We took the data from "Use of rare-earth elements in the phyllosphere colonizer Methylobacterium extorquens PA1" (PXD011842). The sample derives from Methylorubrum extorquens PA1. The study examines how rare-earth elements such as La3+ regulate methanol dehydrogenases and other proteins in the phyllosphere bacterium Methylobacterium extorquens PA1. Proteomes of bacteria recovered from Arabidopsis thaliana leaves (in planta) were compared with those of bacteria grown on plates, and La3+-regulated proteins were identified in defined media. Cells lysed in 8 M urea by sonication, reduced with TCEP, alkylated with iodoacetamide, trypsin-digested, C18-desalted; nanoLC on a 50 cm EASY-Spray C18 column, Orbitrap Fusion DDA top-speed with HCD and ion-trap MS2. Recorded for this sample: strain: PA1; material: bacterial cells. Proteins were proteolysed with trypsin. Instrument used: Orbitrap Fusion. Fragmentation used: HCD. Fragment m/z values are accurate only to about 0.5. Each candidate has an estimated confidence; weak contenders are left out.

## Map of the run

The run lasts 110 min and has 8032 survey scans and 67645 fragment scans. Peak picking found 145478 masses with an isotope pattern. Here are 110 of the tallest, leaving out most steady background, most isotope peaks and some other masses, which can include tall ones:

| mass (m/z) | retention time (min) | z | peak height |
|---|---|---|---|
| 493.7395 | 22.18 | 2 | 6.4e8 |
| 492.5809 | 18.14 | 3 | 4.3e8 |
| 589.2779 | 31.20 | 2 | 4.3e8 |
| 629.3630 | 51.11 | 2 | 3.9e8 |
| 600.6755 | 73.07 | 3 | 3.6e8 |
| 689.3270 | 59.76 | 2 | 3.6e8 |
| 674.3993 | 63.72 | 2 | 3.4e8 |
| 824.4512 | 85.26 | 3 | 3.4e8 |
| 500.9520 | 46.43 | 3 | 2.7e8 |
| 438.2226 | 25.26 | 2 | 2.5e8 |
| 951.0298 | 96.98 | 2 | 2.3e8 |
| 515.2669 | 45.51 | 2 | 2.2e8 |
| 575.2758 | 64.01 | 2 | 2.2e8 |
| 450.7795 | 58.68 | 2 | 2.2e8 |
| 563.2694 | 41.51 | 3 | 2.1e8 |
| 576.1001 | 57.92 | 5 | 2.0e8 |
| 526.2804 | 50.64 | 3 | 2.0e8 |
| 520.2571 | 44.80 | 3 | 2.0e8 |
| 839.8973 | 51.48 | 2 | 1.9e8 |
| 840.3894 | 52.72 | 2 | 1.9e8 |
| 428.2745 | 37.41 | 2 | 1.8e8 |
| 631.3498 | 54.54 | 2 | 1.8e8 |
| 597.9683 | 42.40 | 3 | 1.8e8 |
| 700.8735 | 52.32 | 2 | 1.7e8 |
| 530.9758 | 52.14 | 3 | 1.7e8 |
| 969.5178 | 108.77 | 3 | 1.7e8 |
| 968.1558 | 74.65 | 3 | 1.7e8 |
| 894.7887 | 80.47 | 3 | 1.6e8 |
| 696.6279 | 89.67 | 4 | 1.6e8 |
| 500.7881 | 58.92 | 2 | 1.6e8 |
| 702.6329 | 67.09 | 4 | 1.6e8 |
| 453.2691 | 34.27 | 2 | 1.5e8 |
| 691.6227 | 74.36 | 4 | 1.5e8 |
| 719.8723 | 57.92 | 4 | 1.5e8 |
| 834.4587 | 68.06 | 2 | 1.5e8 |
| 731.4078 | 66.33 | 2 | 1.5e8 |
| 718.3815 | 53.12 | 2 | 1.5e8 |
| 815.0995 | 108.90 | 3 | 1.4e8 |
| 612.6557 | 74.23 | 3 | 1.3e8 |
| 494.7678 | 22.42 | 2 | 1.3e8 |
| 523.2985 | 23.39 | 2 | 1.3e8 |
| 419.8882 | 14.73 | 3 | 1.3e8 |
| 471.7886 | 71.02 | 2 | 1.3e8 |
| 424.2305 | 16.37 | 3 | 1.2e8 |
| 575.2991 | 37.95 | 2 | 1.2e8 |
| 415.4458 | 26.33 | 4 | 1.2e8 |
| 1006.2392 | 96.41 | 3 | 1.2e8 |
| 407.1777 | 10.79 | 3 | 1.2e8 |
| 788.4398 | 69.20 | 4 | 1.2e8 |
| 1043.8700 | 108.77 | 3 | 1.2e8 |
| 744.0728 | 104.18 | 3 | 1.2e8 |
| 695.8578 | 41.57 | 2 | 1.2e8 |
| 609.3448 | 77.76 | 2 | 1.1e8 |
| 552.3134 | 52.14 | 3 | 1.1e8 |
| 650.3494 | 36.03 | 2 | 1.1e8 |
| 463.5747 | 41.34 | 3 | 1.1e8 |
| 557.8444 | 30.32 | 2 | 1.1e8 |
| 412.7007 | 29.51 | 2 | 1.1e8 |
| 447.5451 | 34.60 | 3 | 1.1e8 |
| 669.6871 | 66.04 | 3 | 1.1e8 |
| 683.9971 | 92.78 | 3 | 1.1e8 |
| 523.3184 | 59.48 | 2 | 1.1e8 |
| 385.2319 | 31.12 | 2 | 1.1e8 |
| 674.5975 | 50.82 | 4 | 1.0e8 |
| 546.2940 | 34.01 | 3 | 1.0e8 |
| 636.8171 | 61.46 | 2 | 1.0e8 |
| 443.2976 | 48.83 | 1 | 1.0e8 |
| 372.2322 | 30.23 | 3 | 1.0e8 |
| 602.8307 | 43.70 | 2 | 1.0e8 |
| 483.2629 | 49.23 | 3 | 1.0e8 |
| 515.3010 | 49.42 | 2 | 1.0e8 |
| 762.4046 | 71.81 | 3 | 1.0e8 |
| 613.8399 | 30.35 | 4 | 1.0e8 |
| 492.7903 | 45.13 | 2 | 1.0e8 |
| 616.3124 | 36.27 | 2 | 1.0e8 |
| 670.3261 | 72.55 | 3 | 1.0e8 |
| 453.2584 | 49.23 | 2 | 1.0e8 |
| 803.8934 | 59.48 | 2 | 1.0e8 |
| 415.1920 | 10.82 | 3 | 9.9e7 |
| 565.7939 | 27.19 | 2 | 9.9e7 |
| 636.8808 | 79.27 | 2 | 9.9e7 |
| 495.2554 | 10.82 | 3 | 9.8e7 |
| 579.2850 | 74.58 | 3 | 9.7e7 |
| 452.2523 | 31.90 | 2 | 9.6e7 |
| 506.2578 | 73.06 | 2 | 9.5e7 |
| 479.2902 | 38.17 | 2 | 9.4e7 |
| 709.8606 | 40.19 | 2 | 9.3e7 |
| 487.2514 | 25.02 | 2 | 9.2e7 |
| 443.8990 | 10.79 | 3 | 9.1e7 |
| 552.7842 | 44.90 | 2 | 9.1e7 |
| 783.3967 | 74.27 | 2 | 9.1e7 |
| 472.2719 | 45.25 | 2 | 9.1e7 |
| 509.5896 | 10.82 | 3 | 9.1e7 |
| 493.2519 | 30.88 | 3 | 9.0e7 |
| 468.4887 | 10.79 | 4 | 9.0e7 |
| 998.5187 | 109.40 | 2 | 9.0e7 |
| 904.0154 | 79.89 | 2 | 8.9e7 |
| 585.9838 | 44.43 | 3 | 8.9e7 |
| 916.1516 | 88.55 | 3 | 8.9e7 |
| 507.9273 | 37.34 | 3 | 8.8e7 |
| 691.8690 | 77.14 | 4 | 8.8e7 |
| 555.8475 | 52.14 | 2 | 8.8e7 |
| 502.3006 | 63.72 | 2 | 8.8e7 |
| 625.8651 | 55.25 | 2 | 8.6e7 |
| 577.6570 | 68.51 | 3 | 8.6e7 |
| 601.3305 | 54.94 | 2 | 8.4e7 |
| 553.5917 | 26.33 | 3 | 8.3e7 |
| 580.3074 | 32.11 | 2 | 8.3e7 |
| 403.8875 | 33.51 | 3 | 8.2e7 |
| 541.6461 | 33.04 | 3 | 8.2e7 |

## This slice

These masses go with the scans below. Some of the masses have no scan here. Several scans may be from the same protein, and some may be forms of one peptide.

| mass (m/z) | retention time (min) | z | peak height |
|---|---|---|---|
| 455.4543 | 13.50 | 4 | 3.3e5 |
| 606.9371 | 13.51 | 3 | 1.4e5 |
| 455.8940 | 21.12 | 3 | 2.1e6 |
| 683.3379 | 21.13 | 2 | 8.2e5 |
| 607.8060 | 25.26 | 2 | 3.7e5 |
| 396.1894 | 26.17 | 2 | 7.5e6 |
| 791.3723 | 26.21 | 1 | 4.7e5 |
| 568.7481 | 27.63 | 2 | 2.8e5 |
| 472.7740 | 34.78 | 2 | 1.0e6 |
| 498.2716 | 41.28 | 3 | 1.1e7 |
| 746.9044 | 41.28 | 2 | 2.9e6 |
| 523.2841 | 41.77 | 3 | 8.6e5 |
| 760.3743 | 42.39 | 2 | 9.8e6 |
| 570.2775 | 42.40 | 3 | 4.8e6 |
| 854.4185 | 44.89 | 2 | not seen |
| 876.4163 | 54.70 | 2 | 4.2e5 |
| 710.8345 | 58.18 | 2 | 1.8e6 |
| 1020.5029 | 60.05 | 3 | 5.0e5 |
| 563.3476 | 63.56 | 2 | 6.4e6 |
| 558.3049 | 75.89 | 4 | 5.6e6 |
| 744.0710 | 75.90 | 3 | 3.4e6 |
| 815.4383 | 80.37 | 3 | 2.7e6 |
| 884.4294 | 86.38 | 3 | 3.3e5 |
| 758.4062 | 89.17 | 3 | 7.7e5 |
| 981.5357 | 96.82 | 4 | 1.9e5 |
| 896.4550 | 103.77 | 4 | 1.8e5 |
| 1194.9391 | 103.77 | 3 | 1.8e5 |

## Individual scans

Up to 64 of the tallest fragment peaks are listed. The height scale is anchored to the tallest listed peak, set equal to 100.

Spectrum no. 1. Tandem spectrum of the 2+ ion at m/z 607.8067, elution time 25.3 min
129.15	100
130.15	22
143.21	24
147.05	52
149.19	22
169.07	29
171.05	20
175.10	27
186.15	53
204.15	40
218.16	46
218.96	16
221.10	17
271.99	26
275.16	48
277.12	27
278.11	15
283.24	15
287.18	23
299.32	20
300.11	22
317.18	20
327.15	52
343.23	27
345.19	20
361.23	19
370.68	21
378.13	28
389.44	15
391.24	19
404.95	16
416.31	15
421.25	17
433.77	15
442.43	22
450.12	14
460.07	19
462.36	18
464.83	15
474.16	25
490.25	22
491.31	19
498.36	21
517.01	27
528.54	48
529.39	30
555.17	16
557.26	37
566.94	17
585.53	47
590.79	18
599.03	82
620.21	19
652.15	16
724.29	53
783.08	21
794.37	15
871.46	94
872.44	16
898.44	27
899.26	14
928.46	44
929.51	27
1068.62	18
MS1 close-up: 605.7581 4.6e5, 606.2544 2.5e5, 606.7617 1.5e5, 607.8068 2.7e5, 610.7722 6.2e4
Peptide call: no peptide assigned

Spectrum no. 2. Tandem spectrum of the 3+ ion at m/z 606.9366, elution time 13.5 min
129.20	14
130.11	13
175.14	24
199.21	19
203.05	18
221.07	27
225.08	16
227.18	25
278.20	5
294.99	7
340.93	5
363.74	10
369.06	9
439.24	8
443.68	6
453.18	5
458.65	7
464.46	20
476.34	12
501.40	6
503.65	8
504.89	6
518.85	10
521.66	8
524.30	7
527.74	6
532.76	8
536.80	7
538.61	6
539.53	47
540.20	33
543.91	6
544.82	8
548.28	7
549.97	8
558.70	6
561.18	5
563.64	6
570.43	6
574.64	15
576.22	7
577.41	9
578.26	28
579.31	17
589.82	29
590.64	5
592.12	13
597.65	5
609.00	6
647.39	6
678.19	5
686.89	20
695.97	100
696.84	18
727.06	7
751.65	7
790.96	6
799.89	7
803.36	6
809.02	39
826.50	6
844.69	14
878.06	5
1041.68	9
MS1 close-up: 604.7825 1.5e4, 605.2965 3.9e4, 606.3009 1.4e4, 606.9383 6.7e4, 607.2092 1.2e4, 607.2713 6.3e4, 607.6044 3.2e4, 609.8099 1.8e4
Peptide call: MAPEPDHGEESYKGSGK [99%]
Peak annotations: y5 476.34 | y7^2 +SY 363.74 | y10 +GEE 1041.68 | y11^2 +H 589.82 | y12^2 +D 647.39 | y13^2 +P 695.97 | y13^3 464.46 | y15^2 +PE 809.02 | y16^2 +A 844.69 | b2 +MA 203.05 | y1-H2O 129.20 | y13-H2O^2 686.89 | a2 175.14 | b15^3 or y15^3 539.53

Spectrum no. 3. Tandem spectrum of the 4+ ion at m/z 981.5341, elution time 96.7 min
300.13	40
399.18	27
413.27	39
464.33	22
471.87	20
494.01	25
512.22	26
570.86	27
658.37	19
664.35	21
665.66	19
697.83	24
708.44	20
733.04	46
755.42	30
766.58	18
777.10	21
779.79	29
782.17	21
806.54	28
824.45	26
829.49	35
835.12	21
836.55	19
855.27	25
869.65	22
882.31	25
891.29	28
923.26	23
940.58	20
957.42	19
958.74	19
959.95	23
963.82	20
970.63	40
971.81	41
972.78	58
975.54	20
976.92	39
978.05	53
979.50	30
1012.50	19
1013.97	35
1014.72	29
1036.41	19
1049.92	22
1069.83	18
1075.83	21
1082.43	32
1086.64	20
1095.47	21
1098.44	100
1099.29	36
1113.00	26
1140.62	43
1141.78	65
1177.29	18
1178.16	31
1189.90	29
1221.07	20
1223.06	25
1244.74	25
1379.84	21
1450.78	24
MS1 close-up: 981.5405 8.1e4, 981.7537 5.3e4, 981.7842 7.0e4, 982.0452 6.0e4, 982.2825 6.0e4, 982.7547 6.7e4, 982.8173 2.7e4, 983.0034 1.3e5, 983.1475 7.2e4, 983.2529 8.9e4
Peptide call: none found

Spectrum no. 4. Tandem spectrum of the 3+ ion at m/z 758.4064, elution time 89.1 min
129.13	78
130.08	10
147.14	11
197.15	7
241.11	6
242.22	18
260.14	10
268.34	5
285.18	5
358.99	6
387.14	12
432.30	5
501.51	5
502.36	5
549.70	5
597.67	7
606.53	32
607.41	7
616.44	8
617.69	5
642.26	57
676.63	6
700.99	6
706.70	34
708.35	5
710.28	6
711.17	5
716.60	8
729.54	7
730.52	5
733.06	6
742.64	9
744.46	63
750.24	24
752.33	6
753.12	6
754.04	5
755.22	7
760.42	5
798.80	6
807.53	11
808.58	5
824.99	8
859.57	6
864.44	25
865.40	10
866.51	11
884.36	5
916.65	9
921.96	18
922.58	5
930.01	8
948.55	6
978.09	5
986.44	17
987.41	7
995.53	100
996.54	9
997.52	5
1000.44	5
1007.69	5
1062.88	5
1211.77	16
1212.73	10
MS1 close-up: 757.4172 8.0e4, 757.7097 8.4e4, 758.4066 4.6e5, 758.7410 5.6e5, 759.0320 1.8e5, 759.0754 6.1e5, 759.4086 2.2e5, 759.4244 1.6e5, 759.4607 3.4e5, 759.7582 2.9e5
Peptide call: (carb)-LKFDLDTDAPQEKLDQLLK [50%]; or LK(carb)FDLDTDAPQEKLDQLLK [40%]
Peak annotations under the best match: y1 +K 147.14 | y2 +L 260.14 | y4 +QL 501.51 | y5 +D 616.44 | y6 +L 729.54 | y10 1211.77 | y10^2 606.53 | y11^2 +A 642.26 | y13^2 +TD 750.24 | y14^2 +D 807.53 | y15^2 +L 864.44 | y16^2 +D 921.96 | y18^3 +KF 706.70 | b2 +(carb)-LK 285.18 | b3 +F 432.30 | b17^2 1007.69 | y2-H2O 242.22 | a1 or y1-H2O 129.13 | y10+i 1212.73

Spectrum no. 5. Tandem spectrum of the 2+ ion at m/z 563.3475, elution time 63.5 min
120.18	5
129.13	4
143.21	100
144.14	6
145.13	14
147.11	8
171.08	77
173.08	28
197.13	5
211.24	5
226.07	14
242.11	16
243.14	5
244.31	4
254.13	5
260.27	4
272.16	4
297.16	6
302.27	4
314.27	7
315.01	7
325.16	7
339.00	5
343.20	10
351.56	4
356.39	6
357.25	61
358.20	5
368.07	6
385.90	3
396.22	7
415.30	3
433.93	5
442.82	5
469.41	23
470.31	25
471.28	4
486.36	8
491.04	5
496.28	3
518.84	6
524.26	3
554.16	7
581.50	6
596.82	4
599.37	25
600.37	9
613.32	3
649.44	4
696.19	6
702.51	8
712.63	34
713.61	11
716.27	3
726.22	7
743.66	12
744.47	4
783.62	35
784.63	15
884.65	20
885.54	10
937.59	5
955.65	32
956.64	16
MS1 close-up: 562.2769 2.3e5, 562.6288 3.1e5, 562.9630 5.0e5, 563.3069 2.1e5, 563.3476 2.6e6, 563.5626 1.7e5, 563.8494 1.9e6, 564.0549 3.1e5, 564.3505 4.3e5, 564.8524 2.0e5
Peptide call: AVATALEIPLK [99%]
Peak annotations: y1 +K 147.11 | y2 +L 260.27 | y3 +P 357.25 | y4 +I 470.31 | y5 +E 599.37 | y6 +L 712.63 | y7 +A 783.62 | y8 +T 884.65 | y8^2 442.82 | y9 +A 955.65 | b2 +AV 171.08 | b3 +A 242.11 | b4 +T 343.20 | y1-H2O 129.13 | y9-H2O 937.59 | y9-H2O^2 469.41 | b4-H2O 325.16 | b5-H2O 396.22 | a2 143.21 | y3+i 358.20 | y4+i 471.28 | y5+i 600.37 | y6+i 713.61 | y7+i 784.63 | y8+i 885.54 | y9+i 956.64

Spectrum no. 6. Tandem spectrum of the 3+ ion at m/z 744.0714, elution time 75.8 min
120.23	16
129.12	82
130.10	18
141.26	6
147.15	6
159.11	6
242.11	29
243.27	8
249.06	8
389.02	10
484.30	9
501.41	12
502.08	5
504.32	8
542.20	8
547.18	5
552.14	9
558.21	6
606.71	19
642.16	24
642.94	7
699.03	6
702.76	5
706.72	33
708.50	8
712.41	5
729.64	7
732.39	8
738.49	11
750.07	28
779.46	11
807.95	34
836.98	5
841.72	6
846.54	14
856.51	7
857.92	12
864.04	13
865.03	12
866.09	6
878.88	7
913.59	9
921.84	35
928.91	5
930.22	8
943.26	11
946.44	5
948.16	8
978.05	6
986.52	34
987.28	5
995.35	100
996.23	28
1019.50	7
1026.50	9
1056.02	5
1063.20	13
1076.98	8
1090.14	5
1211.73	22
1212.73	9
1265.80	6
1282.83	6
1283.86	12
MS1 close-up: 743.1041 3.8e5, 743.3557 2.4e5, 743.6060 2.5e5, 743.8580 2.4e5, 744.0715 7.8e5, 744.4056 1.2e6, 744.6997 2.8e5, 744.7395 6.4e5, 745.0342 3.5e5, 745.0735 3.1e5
Peptide call: LKFDLDTDAPQEKLDQLLK [99%]
Peak annotations: y1 +K 147.15 | y8 986.52 | y10 +PQ 1211.73 | y10^2 606.71 | y11 +A 1282.83 | y11^2 642.16 | y13^2 +TD 750.07 | y15^2 +LD 864.04 | y16^2 +D 921.84 | y17^2 +F 995.35 | y18^3 +K 706.72 | b2 +LK 242.11 | b3 +F 389.02 | b4 +D 504.32 | b6 +LD 732.39 | b9 +TDA 1019.50 | y1-H2O 129.12 | y4-NH3 484.30 | y6-NH3 712.41 | b15-H2O^2 856.51 | p-H2O^3 738.49 | imm. F 120.23 | y10+i 1212.73

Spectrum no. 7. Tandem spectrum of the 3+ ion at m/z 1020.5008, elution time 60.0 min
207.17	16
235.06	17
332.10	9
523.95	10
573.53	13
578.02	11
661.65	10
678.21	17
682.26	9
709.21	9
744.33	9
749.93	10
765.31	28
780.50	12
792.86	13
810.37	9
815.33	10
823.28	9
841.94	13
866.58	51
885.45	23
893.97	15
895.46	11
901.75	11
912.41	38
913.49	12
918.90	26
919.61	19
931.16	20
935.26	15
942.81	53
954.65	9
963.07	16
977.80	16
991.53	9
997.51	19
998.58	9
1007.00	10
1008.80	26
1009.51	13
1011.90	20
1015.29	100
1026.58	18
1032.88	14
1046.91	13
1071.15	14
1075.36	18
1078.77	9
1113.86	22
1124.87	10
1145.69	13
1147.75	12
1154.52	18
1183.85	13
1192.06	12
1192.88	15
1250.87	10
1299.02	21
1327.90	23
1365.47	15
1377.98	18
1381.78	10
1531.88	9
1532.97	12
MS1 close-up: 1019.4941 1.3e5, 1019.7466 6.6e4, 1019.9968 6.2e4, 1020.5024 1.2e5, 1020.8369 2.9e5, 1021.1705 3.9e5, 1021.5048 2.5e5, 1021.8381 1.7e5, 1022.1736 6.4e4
Peptide call: unidentified

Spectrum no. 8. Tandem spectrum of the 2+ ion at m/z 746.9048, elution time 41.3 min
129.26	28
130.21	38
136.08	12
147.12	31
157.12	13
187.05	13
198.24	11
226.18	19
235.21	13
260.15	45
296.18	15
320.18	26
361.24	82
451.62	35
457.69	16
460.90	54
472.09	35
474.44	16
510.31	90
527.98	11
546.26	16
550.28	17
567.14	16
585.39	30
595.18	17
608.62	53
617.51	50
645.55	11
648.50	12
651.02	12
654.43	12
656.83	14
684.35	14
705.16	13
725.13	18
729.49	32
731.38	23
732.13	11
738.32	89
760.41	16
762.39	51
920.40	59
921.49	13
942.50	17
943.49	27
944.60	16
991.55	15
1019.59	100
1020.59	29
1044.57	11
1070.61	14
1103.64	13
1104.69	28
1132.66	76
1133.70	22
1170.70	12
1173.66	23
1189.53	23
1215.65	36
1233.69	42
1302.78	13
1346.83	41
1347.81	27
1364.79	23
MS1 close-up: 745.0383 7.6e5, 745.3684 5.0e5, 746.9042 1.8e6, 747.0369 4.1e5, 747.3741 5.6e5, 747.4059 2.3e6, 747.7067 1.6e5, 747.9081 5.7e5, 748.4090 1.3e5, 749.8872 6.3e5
Peptide call: YRETPDSAVITLK [99%]
Peak annotations: y1 +K 147.12 | y2 +L 260.15 | y3 +T 361.24 | y4 +I 474.44 | y7 +SAV 731.38 | y9 +PD 943.49 | y10 +T 1044.57 | y11 +E 1173.66 | b2 +YR 320.18 | b4 +ET 550.28 | b6 +PD 762.39 | b8 +SA 920.40 | b8^2 460.90 | b9 +V 1019.59 | b9^2 510.31 | b10 +I 1132.66 | b11 +T 1233.69 | b11^2 617.51 | b12 +L 1346.83 | y1-H2O 129.26 | b11-H2O 1215.65 | a9 991.55 | p-H2O^2 738.32 | b8+i 921.49 | y9+i 944.60 | b9+i 1020.59 | b10+i 1133.70 | b12+i 1347.81

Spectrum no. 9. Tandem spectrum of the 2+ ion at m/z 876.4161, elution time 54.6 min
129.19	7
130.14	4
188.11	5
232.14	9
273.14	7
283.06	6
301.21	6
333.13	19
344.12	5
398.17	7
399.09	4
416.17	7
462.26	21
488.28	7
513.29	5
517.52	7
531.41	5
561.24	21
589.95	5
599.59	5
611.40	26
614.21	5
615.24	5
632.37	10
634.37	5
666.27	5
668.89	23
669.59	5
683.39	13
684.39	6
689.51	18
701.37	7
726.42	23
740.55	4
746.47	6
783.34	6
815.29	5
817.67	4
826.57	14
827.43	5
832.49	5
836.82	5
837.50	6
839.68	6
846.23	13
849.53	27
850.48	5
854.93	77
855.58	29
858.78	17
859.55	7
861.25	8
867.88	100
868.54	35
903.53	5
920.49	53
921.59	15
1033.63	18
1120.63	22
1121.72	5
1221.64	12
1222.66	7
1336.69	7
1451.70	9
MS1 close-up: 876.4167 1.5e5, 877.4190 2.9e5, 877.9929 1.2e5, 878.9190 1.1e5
Peptide call: (carb)-GSLDDTSIAC(cam)KVETGR [55%]
Peak annotations: y2 +GR 232.14 | y3 +T 333.13 | y4 +E 462.26 | y5 +V 561.24 | y6 +K 689.51 | y7 +C(cam) 849.53 | y8 +A 920.49 | y9 +I 1033.63 | y9^2 517.52 | y10 +S 1120.63 | y11 +T 1221.64 | y11^2 611.40 | y12 +D 1336.69 | y12^2 668.89 | y13 +D 1451.70 | y13^2 726.42 | y15^2 +SL 826.57 | b2 +(carb)-GS 188.11 | b3 +L 301.21 | b4 +D 416.17 | b6 +DT 632.37 | b3-H2O 283.06 | b4-H2O 398.17 | b5-H2O 513.29 | b6-H2O 614.21 | b7-H2O 701.37 | a3 273.14 | p-H2O^2 867.88 | y7+i 850.48 | y8+i 921.59 | y10+i 1121.72 | y11+i 1222.66

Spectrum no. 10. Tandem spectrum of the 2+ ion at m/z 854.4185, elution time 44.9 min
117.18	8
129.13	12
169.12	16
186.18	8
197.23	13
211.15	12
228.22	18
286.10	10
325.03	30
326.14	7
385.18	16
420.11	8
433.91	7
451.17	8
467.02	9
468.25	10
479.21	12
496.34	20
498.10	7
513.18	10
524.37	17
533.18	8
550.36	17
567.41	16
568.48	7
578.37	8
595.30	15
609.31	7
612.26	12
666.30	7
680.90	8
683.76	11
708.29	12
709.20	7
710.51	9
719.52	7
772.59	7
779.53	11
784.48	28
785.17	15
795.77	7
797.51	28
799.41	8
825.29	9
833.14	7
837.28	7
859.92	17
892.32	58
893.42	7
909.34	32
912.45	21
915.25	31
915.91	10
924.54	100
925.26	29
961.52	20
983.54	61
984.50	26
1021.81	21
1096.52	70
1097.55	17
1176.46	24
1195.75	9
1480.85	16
Peptide call: VQNGNVIADSGESYVR [99%]
Peak annotations: y4 524.37 | y6 +GE 710.51 | y7 +S 797.51 | y8 +D 912.45 | y9 +A 983.54 | y10 +I 1096.52 | y11 +V 1195.75 | y14 +NGN 1480.85 | b2 +VQ 228.22 | b5 +NGN 513.18 | b6 +V 612.26 | b2-NH3 211.15 | b5-NH3 496.34 | b6-NH3 595.30 | b8-NH3 779.53 | y9+i 984.50 | y10+i 1097.55

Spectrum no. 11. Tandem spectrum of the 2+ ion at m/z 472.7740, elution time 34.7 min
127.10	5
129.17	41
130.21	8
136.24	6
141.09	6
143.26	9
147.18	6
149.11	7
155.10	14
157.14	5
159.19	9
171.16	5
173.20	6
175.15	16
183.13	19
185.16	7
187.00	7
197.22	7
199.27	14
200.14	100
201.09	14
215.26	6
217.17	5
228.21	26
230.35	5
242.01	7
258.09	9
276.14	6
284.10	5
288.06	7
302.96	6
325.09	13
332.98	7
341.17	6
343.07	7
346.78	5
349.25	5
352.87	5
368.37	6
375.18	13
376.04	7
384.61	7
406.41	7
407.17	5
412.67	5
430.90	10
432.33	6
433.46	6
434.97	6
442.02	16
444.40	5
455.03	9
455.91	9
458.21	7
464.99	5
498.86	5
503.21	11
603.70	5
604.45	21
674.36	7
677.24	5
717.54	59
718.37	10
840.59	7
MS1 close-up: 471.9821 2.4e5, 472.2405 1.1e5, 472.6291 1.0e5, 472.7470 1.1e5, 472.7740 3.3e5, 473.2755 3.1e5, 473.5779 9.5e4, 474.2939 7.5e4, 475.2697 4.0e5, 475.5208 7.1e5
Peptide call: NIITQVEK [99%]
Peak annotations: y1 +K 147.18 | y2 +E 276.14 | y3 +V 375.18 | y4 +Q 503.21 | y5 +T 604.45 | y6 +I 717.54 | b2 +NI 228.21 | b3 +I 341.17 | y1-H2O 129.17 | y2-H2O 258.09 | a2 200.14 | y6+i 718.37

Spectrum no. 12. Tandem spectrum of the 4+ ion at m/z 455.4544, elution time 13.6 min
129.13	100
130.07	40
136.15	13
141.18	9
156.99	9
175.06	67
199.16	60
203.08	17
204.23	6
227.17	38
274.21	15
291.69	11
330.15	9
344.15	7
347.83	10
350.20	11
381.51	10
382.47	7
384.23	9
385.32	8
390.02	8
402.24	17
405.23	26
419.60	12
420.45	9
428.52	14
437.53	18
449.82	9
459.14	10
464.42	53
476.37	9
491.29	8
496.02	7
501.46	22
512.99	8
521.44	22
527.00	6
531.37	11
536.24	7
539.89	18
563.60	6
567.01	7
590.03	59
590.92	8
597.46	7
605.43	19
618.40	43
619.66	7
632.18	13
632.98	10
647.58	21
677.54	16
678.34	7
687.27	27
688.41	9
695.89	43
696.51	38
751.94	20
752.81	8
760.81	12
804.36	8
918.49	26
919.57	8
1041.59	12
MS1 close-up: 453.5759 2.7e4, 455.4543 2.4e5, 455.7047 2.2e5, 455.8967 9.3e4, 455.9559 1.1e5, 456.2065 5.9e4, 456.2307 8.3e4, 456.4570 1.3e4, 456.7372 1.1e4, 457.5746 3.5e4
Same neutral mass as scan 2, in a different charge state and at about the same time. The peaks in common include scan 2's b2, y5, y10, y11^2, y12^2, y13^2 and y13^3.
Peptide call: MAPEPDHGEESYKGSGK [99%]
Peak annotations: y5 476.37 | y8^2 +ESY 428.52 | y10 +GE 1041.59 | y10^2 521.44 | y11^2 +H 590.03 | y12^2 +D 647.58 | y13^2 +P 695.89 | y13^3 464.42 | y14^2 +E 760.81 | y16^3 +AP 563.60 | b2 +MA 203.08 | b13^3 491.29 | y1-H2O 129.13 | y3-NH3 274.21 | y4-H2O 330.15 | a2 175.06 | imm. Y 136.15

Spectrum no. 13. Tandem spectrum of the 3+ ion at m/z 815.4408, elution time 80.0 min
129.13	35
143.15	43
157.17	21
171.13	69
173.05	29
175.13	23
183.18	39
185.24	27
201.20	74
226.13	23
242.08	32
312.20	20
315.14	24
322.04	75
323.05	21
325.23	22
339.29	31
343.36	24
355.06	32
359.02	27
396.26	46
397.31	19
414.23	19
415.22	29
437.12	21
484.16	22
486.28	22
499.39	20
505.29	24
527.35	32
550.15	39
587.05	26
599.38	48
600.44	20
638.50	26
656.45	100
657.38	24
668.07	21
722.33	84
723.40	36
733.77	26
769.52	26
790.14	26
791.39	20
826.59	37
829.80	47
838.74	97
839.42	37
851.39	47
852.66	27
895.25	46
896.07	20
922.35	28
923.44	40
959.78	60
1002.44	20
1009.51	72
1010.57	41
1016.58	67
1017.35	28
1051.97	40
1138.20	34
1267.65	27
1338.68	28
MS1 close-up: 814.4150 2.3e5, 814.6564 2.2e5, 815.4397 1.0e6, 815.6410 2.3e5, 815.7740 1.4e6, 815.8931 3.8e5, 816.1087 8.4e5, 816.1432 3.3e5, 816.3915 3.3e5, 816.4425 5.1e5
Peptide call: AVATALEIPLKAGTVSAEGDLDFR [99%]
Peak annotations: y1 +R 175.13 | y2 +F 322.04 | y3 +D 437.12 | y4 +L 550.15 | y6 +GD 722.33 | y7 +E 851.39 | y8 +A 922.35 | y9 +S 1009.51 | y9^2 505.29 | y14^2 733.77 | y15^2 +L 790.14 | y16^2 +P 838.74 | y17^2 +I 895.25 | y18^2 +E 959.78 | y20^2 +AL 1051.97 | b2 +AV 171.13 | b3 +A 242.08 | b5 +TA 414.23 | b6 +L 527.35 | b7 +E 656.45 | b8 +I 769.52 | y1-H2O 157.17 | b4-H2O 325.23 | b5-H2O 396.26 | a2 143.15 | b7+i 657.38 | y6+i 723.40 | y9+i 1010.57

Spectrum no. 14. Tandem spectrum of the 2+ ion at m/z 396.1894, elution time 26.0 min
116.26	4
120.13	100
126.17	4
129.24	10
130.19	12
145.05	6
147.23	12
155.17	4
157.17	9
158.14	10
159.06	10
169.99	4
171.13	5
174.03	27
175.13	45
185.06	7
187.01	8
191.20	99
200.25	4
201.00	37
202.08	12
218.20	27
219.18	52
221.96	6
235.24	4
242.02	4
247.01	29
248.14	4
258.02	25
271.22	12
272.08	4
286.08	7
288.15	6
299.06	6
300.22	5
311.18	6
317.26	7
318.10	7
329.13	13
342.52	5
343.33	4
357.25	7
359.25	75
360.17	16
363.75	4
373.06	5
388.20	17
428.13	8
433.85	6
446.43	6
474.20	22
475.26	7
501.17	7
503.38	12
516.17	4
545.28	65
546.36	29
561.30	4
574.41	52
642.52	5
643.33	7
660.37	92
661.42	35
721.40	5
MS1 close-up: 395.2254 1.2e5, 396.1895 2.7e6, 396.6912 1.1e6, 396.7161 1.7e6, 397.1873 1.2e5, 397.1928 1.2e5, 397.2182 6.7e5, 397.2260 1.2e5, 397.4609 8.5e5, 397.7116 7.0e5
Peptide call: MDADALR [99%]
Peak annotations: y1 +R 175.13 | y2 +L 288.15 | y3 +A 359.25 | y4 +D 474.20 | y5 +A 545.28 | y6 +D 660.37 | b2 +MD 247.01 | b3 +A 318.10 | y1-H2O 157.17 | y1-NH3 158.14 | y2-NH3 271.22 | y6-NH3 643.33 | a2 219.18 | y3+i 360.17 | y4+i 475.26 | y5+i 546.36 | y6+i 661.42

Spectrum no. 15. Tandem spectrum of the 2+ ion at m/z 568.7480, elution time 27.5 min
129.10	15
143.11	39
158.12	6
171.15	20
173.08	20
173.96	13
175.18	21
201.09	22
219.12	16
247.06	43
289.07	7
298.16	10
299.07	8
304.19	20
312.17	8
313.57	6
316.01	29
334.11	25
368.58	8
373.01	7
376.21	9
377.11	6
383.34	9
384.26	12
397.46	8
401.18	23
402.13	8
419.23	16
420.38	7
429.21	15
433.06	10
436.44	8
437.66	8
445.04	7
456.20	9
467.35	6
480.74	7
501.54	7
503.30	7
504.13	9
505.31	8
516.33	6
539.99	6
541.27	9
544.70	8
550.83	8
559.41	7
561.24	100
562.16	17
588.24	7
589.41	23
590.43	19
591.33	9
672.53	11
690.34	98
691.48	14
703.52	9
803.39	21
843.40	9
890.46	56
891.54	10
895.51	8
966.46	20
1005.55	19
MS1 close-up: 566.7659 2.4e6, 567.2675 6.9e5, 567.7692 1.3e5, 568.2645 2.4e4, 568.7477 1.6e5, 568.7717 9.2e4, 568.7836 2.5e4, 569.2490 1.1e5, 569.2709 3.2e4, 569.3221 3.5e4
Peptide call: MDSLEGAEER [99%]
Peak annotations: y1 +R 175.18 | y2 +E 304.19 | y4 +AE 504.13 | y5 +G 561.24 | y6 +E 690.34 | y7 +L 803.39 | y8 +S 890.46 | y9 +D 1005.55 | y9^2 503.30 | b2 +MD 247.06 | b3 +S 334.11 | y1-NH3 158.12 | b4-H2O 429.21 | a2 219.12 | a4 419.23 | y5+i 562.16 | y6+i 691.48 | y8+i 891.54

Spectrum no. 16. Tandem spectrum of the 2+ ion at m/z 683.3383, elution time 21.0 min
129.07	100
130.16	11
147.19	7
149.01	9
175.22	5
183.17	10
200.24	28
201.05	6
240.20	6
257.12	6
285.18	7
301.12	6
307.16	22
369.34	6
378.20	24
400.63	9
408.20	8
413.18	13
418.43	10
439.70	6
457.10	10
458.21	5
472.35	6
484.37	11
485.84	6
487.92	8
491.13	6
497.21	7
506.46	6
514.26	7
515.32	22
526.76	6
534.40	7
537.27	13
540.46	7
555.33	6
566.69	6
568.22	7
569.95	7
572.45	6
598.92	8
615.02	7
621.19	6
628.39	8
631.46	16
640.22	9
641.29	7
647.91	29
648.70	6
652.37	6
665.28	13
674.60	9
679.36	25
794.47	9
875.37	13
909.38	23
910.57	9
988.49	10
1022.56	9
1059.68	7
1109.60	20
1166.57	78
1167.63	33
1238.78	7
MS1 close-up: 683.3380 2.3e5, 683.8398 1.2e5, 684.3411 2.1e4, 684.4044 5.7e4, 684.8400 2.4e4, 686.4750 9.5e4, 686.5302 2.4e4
Peptide call: AKGSLDDTSIAC(cam)K [99%]
Peak annotations: y1 +K 147.19 | y2 +C(cam) 307.16 | y3 +A 378.20 | y6 +TSI 679.36 | y7 +D 794.47 | y8 +D 909.38 | y9 +L 1022.56 | y10 +S 1109.60 | y11 +G 1166.57 | y12^2 +K 647.91 | b2 +AK 200.24 | b3 +G 257.12 | b6 +SLD 572.45 | b9 +DTS 875.37 | b10 +I 988.49 | b11 +A 1059.68 | y1-H2O 129.07 | b2-NH3 183.17 | b3-NH3 240.20 | p-H2O^2 674.60 | y8+i 910.57 | y11+i 1167.63

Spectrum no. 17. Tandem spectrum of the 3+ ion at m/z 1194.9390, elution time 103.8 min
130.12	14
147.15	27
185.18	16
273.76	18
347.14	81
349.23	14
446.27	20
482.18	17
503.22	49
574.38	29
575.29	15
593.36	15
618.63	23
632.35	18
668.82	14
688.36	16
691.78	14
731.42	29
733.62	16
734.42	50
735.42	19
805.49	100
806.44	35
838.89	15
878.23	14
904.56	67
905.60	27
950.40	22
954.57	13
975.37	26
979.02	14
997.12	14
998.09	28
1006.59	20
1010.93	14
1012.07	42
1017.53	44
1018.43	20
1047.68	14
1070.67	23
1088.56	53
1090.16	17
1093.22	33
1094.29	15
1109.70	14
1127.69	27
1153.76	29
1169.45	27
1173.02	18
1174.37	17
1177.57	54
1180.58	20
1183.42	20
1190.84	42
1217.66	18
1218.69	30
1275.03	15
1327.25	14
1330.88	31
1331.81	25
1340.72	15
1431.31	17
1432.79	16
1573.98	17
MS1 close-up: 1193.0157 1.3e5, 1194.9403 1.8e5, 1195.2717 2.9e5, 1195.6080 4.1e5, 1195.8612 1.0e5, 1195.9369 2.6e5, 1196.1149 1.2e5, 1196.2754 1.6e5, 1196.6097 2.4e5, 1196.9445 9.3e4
Peptide call: ALAVAGLHPATGGSGAELC(cam)SGDM(ox)LLEALVAC(cam)AGVTVK [99%]
Peak annotations: y1 +K 147.15 | y3 +TV 347.14 | y4 +V 446.27 | y5 +G 503.22 | y6 +A 574.38 | y7 +C(cam) 734.42 | y8 +A 805.49 | y9 +V 904.56 | y10 +L 1017.53 | y11 +A 1088.56 | y12 +E 1217.66 | y13 +L 1330.88 | y23^2 1190.84 | b2 +AL 185.18 | b8 733.62 | b18 1573.98 | b25^2 1183.42 | y1-NH3 130.12 | a17 1432.79 | b23^2 or y11-H2O 1070.67 | y7+i 735.42 | y8+i 806.44 | y9+i 905.60 | y10+i 1018.43

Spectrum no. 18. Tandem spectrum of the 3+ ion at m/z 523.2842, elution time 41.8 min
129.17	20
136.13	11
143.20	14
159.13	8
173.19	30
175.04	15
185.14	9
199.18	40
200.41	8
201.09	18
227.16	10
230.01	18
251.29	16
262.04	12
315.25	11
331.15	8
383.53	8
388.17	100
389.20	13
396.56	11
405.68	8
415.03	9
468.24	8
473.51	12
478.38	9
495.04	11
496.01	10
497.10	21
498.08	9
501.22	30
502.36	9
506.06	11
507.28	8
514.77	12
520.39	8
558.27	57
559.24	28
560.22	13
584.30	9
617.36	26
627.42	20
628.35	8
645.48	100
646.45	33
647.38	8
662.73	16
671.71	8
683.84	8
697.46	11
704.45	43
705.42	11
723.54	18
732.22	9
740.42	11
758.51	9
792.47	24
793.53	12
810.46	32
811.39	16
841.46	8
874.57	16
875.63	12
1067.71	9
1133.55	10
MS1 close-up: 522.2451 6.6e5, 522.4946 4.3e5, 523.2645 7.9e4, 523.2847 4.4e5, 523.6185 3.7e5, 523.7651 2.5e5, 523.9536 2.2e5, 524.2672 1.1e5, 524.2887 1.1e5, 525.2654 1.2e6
Peptide call: LIAHC(cam)GASLSGIGGVR [99%]
Peak annotations: y1 +R 175.04 | y3 +GV 331.15 | y4 +G 388.17 | y5 +I 501.22 | y5^2 251.29 | y6 +G 558.27 | y7 +S 645.48 | y8 +L 758.51 | y12 1133.55 | b2 +LI 227.16 | b8 810.46 | b8^2 405.68 | b15^2 697.46 | y8-H2O 740.42 | a2 199.18 | y4+i 389.20 | y5+i 502.36 | y6+i 559.24 | y7+i 646.45 | b8+i 811.39

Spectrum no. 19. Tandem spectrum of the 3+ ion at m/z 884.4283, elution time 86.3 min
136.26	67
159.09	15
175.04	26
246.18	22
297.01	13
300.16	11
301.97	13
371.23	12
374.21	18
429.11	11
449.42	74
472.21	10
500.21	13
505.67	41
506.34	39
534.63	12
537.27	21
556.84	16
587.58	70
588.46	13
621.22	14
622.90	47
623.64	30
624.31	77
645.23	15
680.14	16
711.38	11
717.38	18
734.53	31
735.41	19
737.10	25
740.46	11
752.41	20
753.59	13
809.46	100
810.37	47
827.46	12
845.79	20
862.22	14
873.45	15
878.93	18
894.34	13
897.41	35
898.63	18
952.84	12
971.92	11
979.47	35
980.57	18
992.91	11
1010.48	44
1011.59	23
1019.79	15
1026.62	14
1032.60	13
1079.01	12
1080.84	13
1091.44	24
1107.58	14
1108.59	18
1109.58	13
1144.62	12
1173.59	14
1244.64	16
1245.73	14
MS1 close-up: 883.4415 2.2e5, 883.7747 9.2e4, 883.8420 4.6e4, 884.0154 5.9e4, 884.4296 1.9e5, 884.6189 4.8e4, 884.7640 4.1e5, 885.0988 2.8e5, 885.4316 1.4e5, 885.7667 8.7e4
Peptide call: HAEPDALYLYALDAEGLGQSYQAR [99%]
Peak annotations: y1 +R 175.04 | y2 +A 246.18 | y3 +Q 374.21 | y4 +Y 537.27 | y5 +S 624.31 | y6 +Q 752.41 | y7 +G 809.46 | y9 +GL 979.47 | y10 +E 1108.59 | b6 621.22 | b8 +LY 897.41 | b8^2 449.42 | b9 +L 1010.48 | b9^2 505.67 | b10 +Y 1173.59 | b10^2 587.58 | b11 +A 1244.64 | b11^2 622.90 | b13^2 +LD 737.10 | imm. Y 136.26 | y7+i 810.37 | y9+i 980.57 | b9+i 1011.59 | y10+i 1109.58 | b11+i 1245.73

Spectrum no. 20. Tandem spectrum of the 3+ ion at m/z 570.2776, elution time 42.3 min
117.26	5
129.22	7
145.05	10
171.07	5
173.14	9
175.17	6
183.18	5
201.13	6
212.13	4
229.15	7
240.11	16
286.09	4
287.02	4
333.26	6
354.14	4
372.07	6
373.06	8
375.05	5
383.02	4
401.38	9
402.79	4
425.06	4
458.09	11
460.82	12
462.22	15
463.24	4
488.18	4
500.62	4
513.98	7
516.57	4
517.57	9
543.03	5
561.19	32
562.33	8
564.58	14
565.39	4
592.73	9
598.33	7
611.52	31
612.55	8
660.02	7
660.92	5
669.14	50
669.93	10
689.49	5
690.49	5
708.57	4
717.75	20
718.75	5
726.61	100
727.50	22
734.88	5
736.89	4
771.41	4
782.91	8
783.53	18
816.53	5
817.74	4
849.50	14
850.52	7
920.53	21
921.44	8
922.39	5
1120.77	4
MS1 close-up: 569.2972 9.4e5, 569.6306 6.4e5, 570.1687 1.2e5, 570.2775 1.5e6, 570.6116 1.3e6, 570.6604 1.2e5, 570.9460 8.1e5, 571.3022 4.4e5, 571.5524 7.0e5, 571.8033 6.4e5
Peptide call: GSLDDTSIAC(cam)KVETGR [99%]
Peak annotations: y1 +R 175.17 | y3 +TG 333.26 | y4 +E 462.22 | y5 +V 561.19 | y7 +C(cam)K 849.50 | y8 +A 920.53 | y8^2 460.82 | y9^2 +I 517.57 | y10 +S 1120.77 | y11^2 +T 611.52 | y12^2 +D 669.14 | y13^2 +D 726.61 | y14^2 +L 782.91 | b2 +GS 145.05 | b4 +LD 373.06 | b5 +D 488.18 | b3-H2O 240.11 | y13-H2O^2 or y13-NH3^2 717.75 | p-H2O^3 564.58 | y4+i 463.24 | y5+i 562.33 | y7+i 850.52 | y8+i 921.44

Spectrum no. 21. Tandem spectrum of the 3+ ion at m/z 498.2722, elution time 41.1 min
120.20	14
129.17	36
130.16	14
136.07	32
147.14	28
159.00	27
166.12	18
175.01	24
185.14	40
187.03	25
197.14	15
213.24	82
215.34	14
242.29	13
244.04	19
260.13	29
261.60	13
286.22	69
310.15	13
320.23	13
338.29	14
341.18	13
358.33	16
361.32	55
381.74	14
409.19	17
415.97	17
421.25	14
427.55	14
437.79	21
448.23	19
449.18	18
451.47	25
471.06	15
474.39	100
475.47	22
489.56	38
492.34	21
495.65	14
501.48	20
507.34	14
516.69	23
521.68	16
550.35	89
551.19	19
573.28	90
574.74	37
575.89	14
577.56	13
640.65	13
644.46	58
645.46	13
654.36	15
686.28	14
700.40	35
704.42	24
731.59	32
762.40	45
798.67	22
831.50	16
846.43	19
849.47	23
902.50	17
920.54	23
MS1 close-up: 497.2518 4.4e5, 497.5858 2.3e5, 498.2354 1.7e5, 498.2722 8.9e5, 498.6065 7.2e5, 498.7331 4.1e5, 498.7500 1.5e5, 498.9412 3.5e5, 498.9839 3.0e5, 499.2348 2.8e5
The same neutral mass as scan 8, in a different charge state and at about the same time. Shared peaks include scan 8's b4, b6, b8, y1, y2, y3, y4 and y7.
Peptide call: YRETPDSAVITLK [99%]
Peak annotations: y1 +K 147.14 | y2 +L 260.13 | y3 +T 361.32 | y4 +I 474.39 | y5 +V 573.28 | y6 +A 644.46 | y7 +S 731.59 | b2 +YR 320.23 | b4 +ET 550.35 | b6 +PD 762.40 | b6^2 381.74 | b7 +S 849.47 | b8 +A 920.54 | y1-H2O 129.17 | y2-H2O 242.29 | b8-H2O 902.50 | b9-H2O^2 501.48 | a3 421.25 | p-H2O^3 492.34 | imm. Y 136.07 | y4+i 475.47 | b4+i 551.19 | y6+i 645.46

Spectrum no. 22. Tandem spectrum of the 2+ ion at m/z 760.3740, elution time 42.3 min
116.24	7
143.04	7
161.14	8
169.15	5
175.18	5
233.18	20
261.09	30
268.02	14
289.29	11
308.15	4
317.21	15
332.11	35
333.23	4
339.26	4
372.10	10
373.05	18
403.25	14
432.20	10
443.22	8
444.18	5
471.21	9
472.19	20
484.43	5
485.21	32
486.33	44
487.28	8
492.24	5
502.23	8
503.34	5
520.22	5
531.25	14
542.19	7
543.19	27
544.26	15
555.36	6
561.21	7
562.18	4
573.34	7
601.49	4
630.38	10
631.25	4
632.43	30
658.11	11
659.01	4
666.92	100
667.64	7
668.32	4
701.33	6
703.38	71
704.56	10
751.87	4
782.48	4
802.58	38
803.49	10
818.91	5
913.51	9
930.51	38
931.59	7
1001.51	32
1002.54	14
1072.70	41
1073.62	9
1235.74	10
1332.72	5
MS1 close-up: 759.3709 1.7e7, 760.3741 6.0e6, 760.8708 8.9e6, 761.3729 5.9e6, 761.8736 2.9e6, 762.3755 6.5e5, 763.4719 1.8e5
Peptide call: unidentified

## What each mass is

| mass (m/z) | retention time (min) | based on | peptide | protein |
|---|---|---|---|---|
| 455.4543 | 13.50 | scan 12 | MAPEPDHGEESYKGSGK | SDR family oxidoreductase (A0AAX3WCW7) |
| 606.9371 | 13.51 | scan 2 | MAPEPDHGEESYKGSGK | SDR family oxidoreductase (A0AAX3WCW7) |
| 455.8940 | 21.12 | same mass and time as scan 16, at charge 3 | AKGSLDDTSIAC(cam)K | OsmC family protein (A0A1S1NZ19) |
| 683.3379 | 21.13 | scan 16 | AKGSLDDTSIAC(cam)K | OsmC family protein (A0A1S1NZ19) |
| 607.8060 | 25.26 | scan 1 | unassigned | - |
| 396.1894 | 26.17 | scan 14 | MDADALR | OsmC family protein (A0A1S1NZ19) |
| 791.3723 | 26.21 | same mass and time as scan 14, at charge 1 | MDADALR | OsmC family protein (A0A1S1NZ19) |
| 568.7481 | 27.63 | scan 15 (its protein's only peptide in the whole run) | MDSLEGAEER | Uncharacterized protein (A0A1P8QTX8) (rests on one peptide) |
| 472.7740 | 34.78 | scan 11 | NIITQVEK | Flagellin (A0A2N9AY27) |
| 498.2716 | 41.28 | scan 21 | YRETPDSAVITLK | OsmC family protein (A0A1S1NZ19) |
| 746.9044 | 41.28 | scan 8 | YRETPDSAVITLK | OsmC family protein (A0A1S1NZ19) |
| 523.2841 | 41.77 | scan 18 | LIAHC(cam)GASLSGIGGVR | rluD |
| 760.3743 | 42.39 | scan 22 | unassigned | - |
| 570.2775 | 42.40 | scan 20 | GSLDDTSIAC(cam)KVETGR | OsmC family protein (A0A1S1NZ19) |
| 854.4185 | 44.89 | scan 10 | VQNGNVIADSGESYVR | DUF1508 domain-containing protein (A0A1S1P0R7) |
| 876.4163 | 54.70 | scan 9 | (carb)-GSLDDTSIAC(cam)KVETGR (uncertain) | OsmC family protein (A0A1S1NZ19), if the peptide is right |
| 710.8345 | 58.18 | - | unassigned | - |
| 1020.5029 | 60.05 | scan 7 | unassigned | - |
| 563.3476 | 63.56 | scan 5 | AVATALEIPLK | OsmC family protein (A0A1S1NZ19) |
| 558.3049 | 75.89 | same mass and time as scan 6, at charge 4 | LKFDLDTDAPQEKLDQLLK | OsmC family protein (A0A1S1NZ19) |
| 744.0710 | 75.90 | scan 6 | LKFDLDTDAPQEKLDQLLK | OsmC family protein (A0A1S1NZ19) |
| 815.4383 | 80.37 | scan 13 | AVATALEIPLKAGTVSAEGDLDFR | OsmC family protein (A0A1S1NZ19) |
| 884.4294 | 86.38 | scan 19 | HAEPDALYLYALDAEGLGQSYQAR | PhzF family phenazine biosynthesis protein (A0AAX3W8X9) |
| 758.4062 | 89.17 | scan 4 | (carb)-LKFDLDTDAPQEKLDQLLK (site uncertain) | OsmC family protein (A0A1S1NZ19) |
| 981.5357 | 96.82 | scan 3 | unassigned | - |
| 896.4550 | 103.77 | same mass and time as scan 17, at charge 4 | ALAVAGLHPATGGSGAELC(cam)SGDM(ox)LLEALVAC(cam)AGVTVK | OsmC family protein (A0A1S1NZ19) |
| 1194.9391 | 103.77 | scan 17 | ALAVAGLHPATGGSGAELC(cam)SGDM(ox)LLEALVAC(cam)AGVTVK | OsmC family protein (A0A1S1NZ19) |

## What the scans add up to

- Scans 4, 5, 6, 8, 13, 14, 16, 17, 20 and 21: 8 peptides of OsmC family protein (BK022_15310, A0A1S1NZ19, Methylorubrum extorquens). These scans cover residues 1-7, 17-108 and 126-144 of its 169 residues. Scan 9 may belong here too.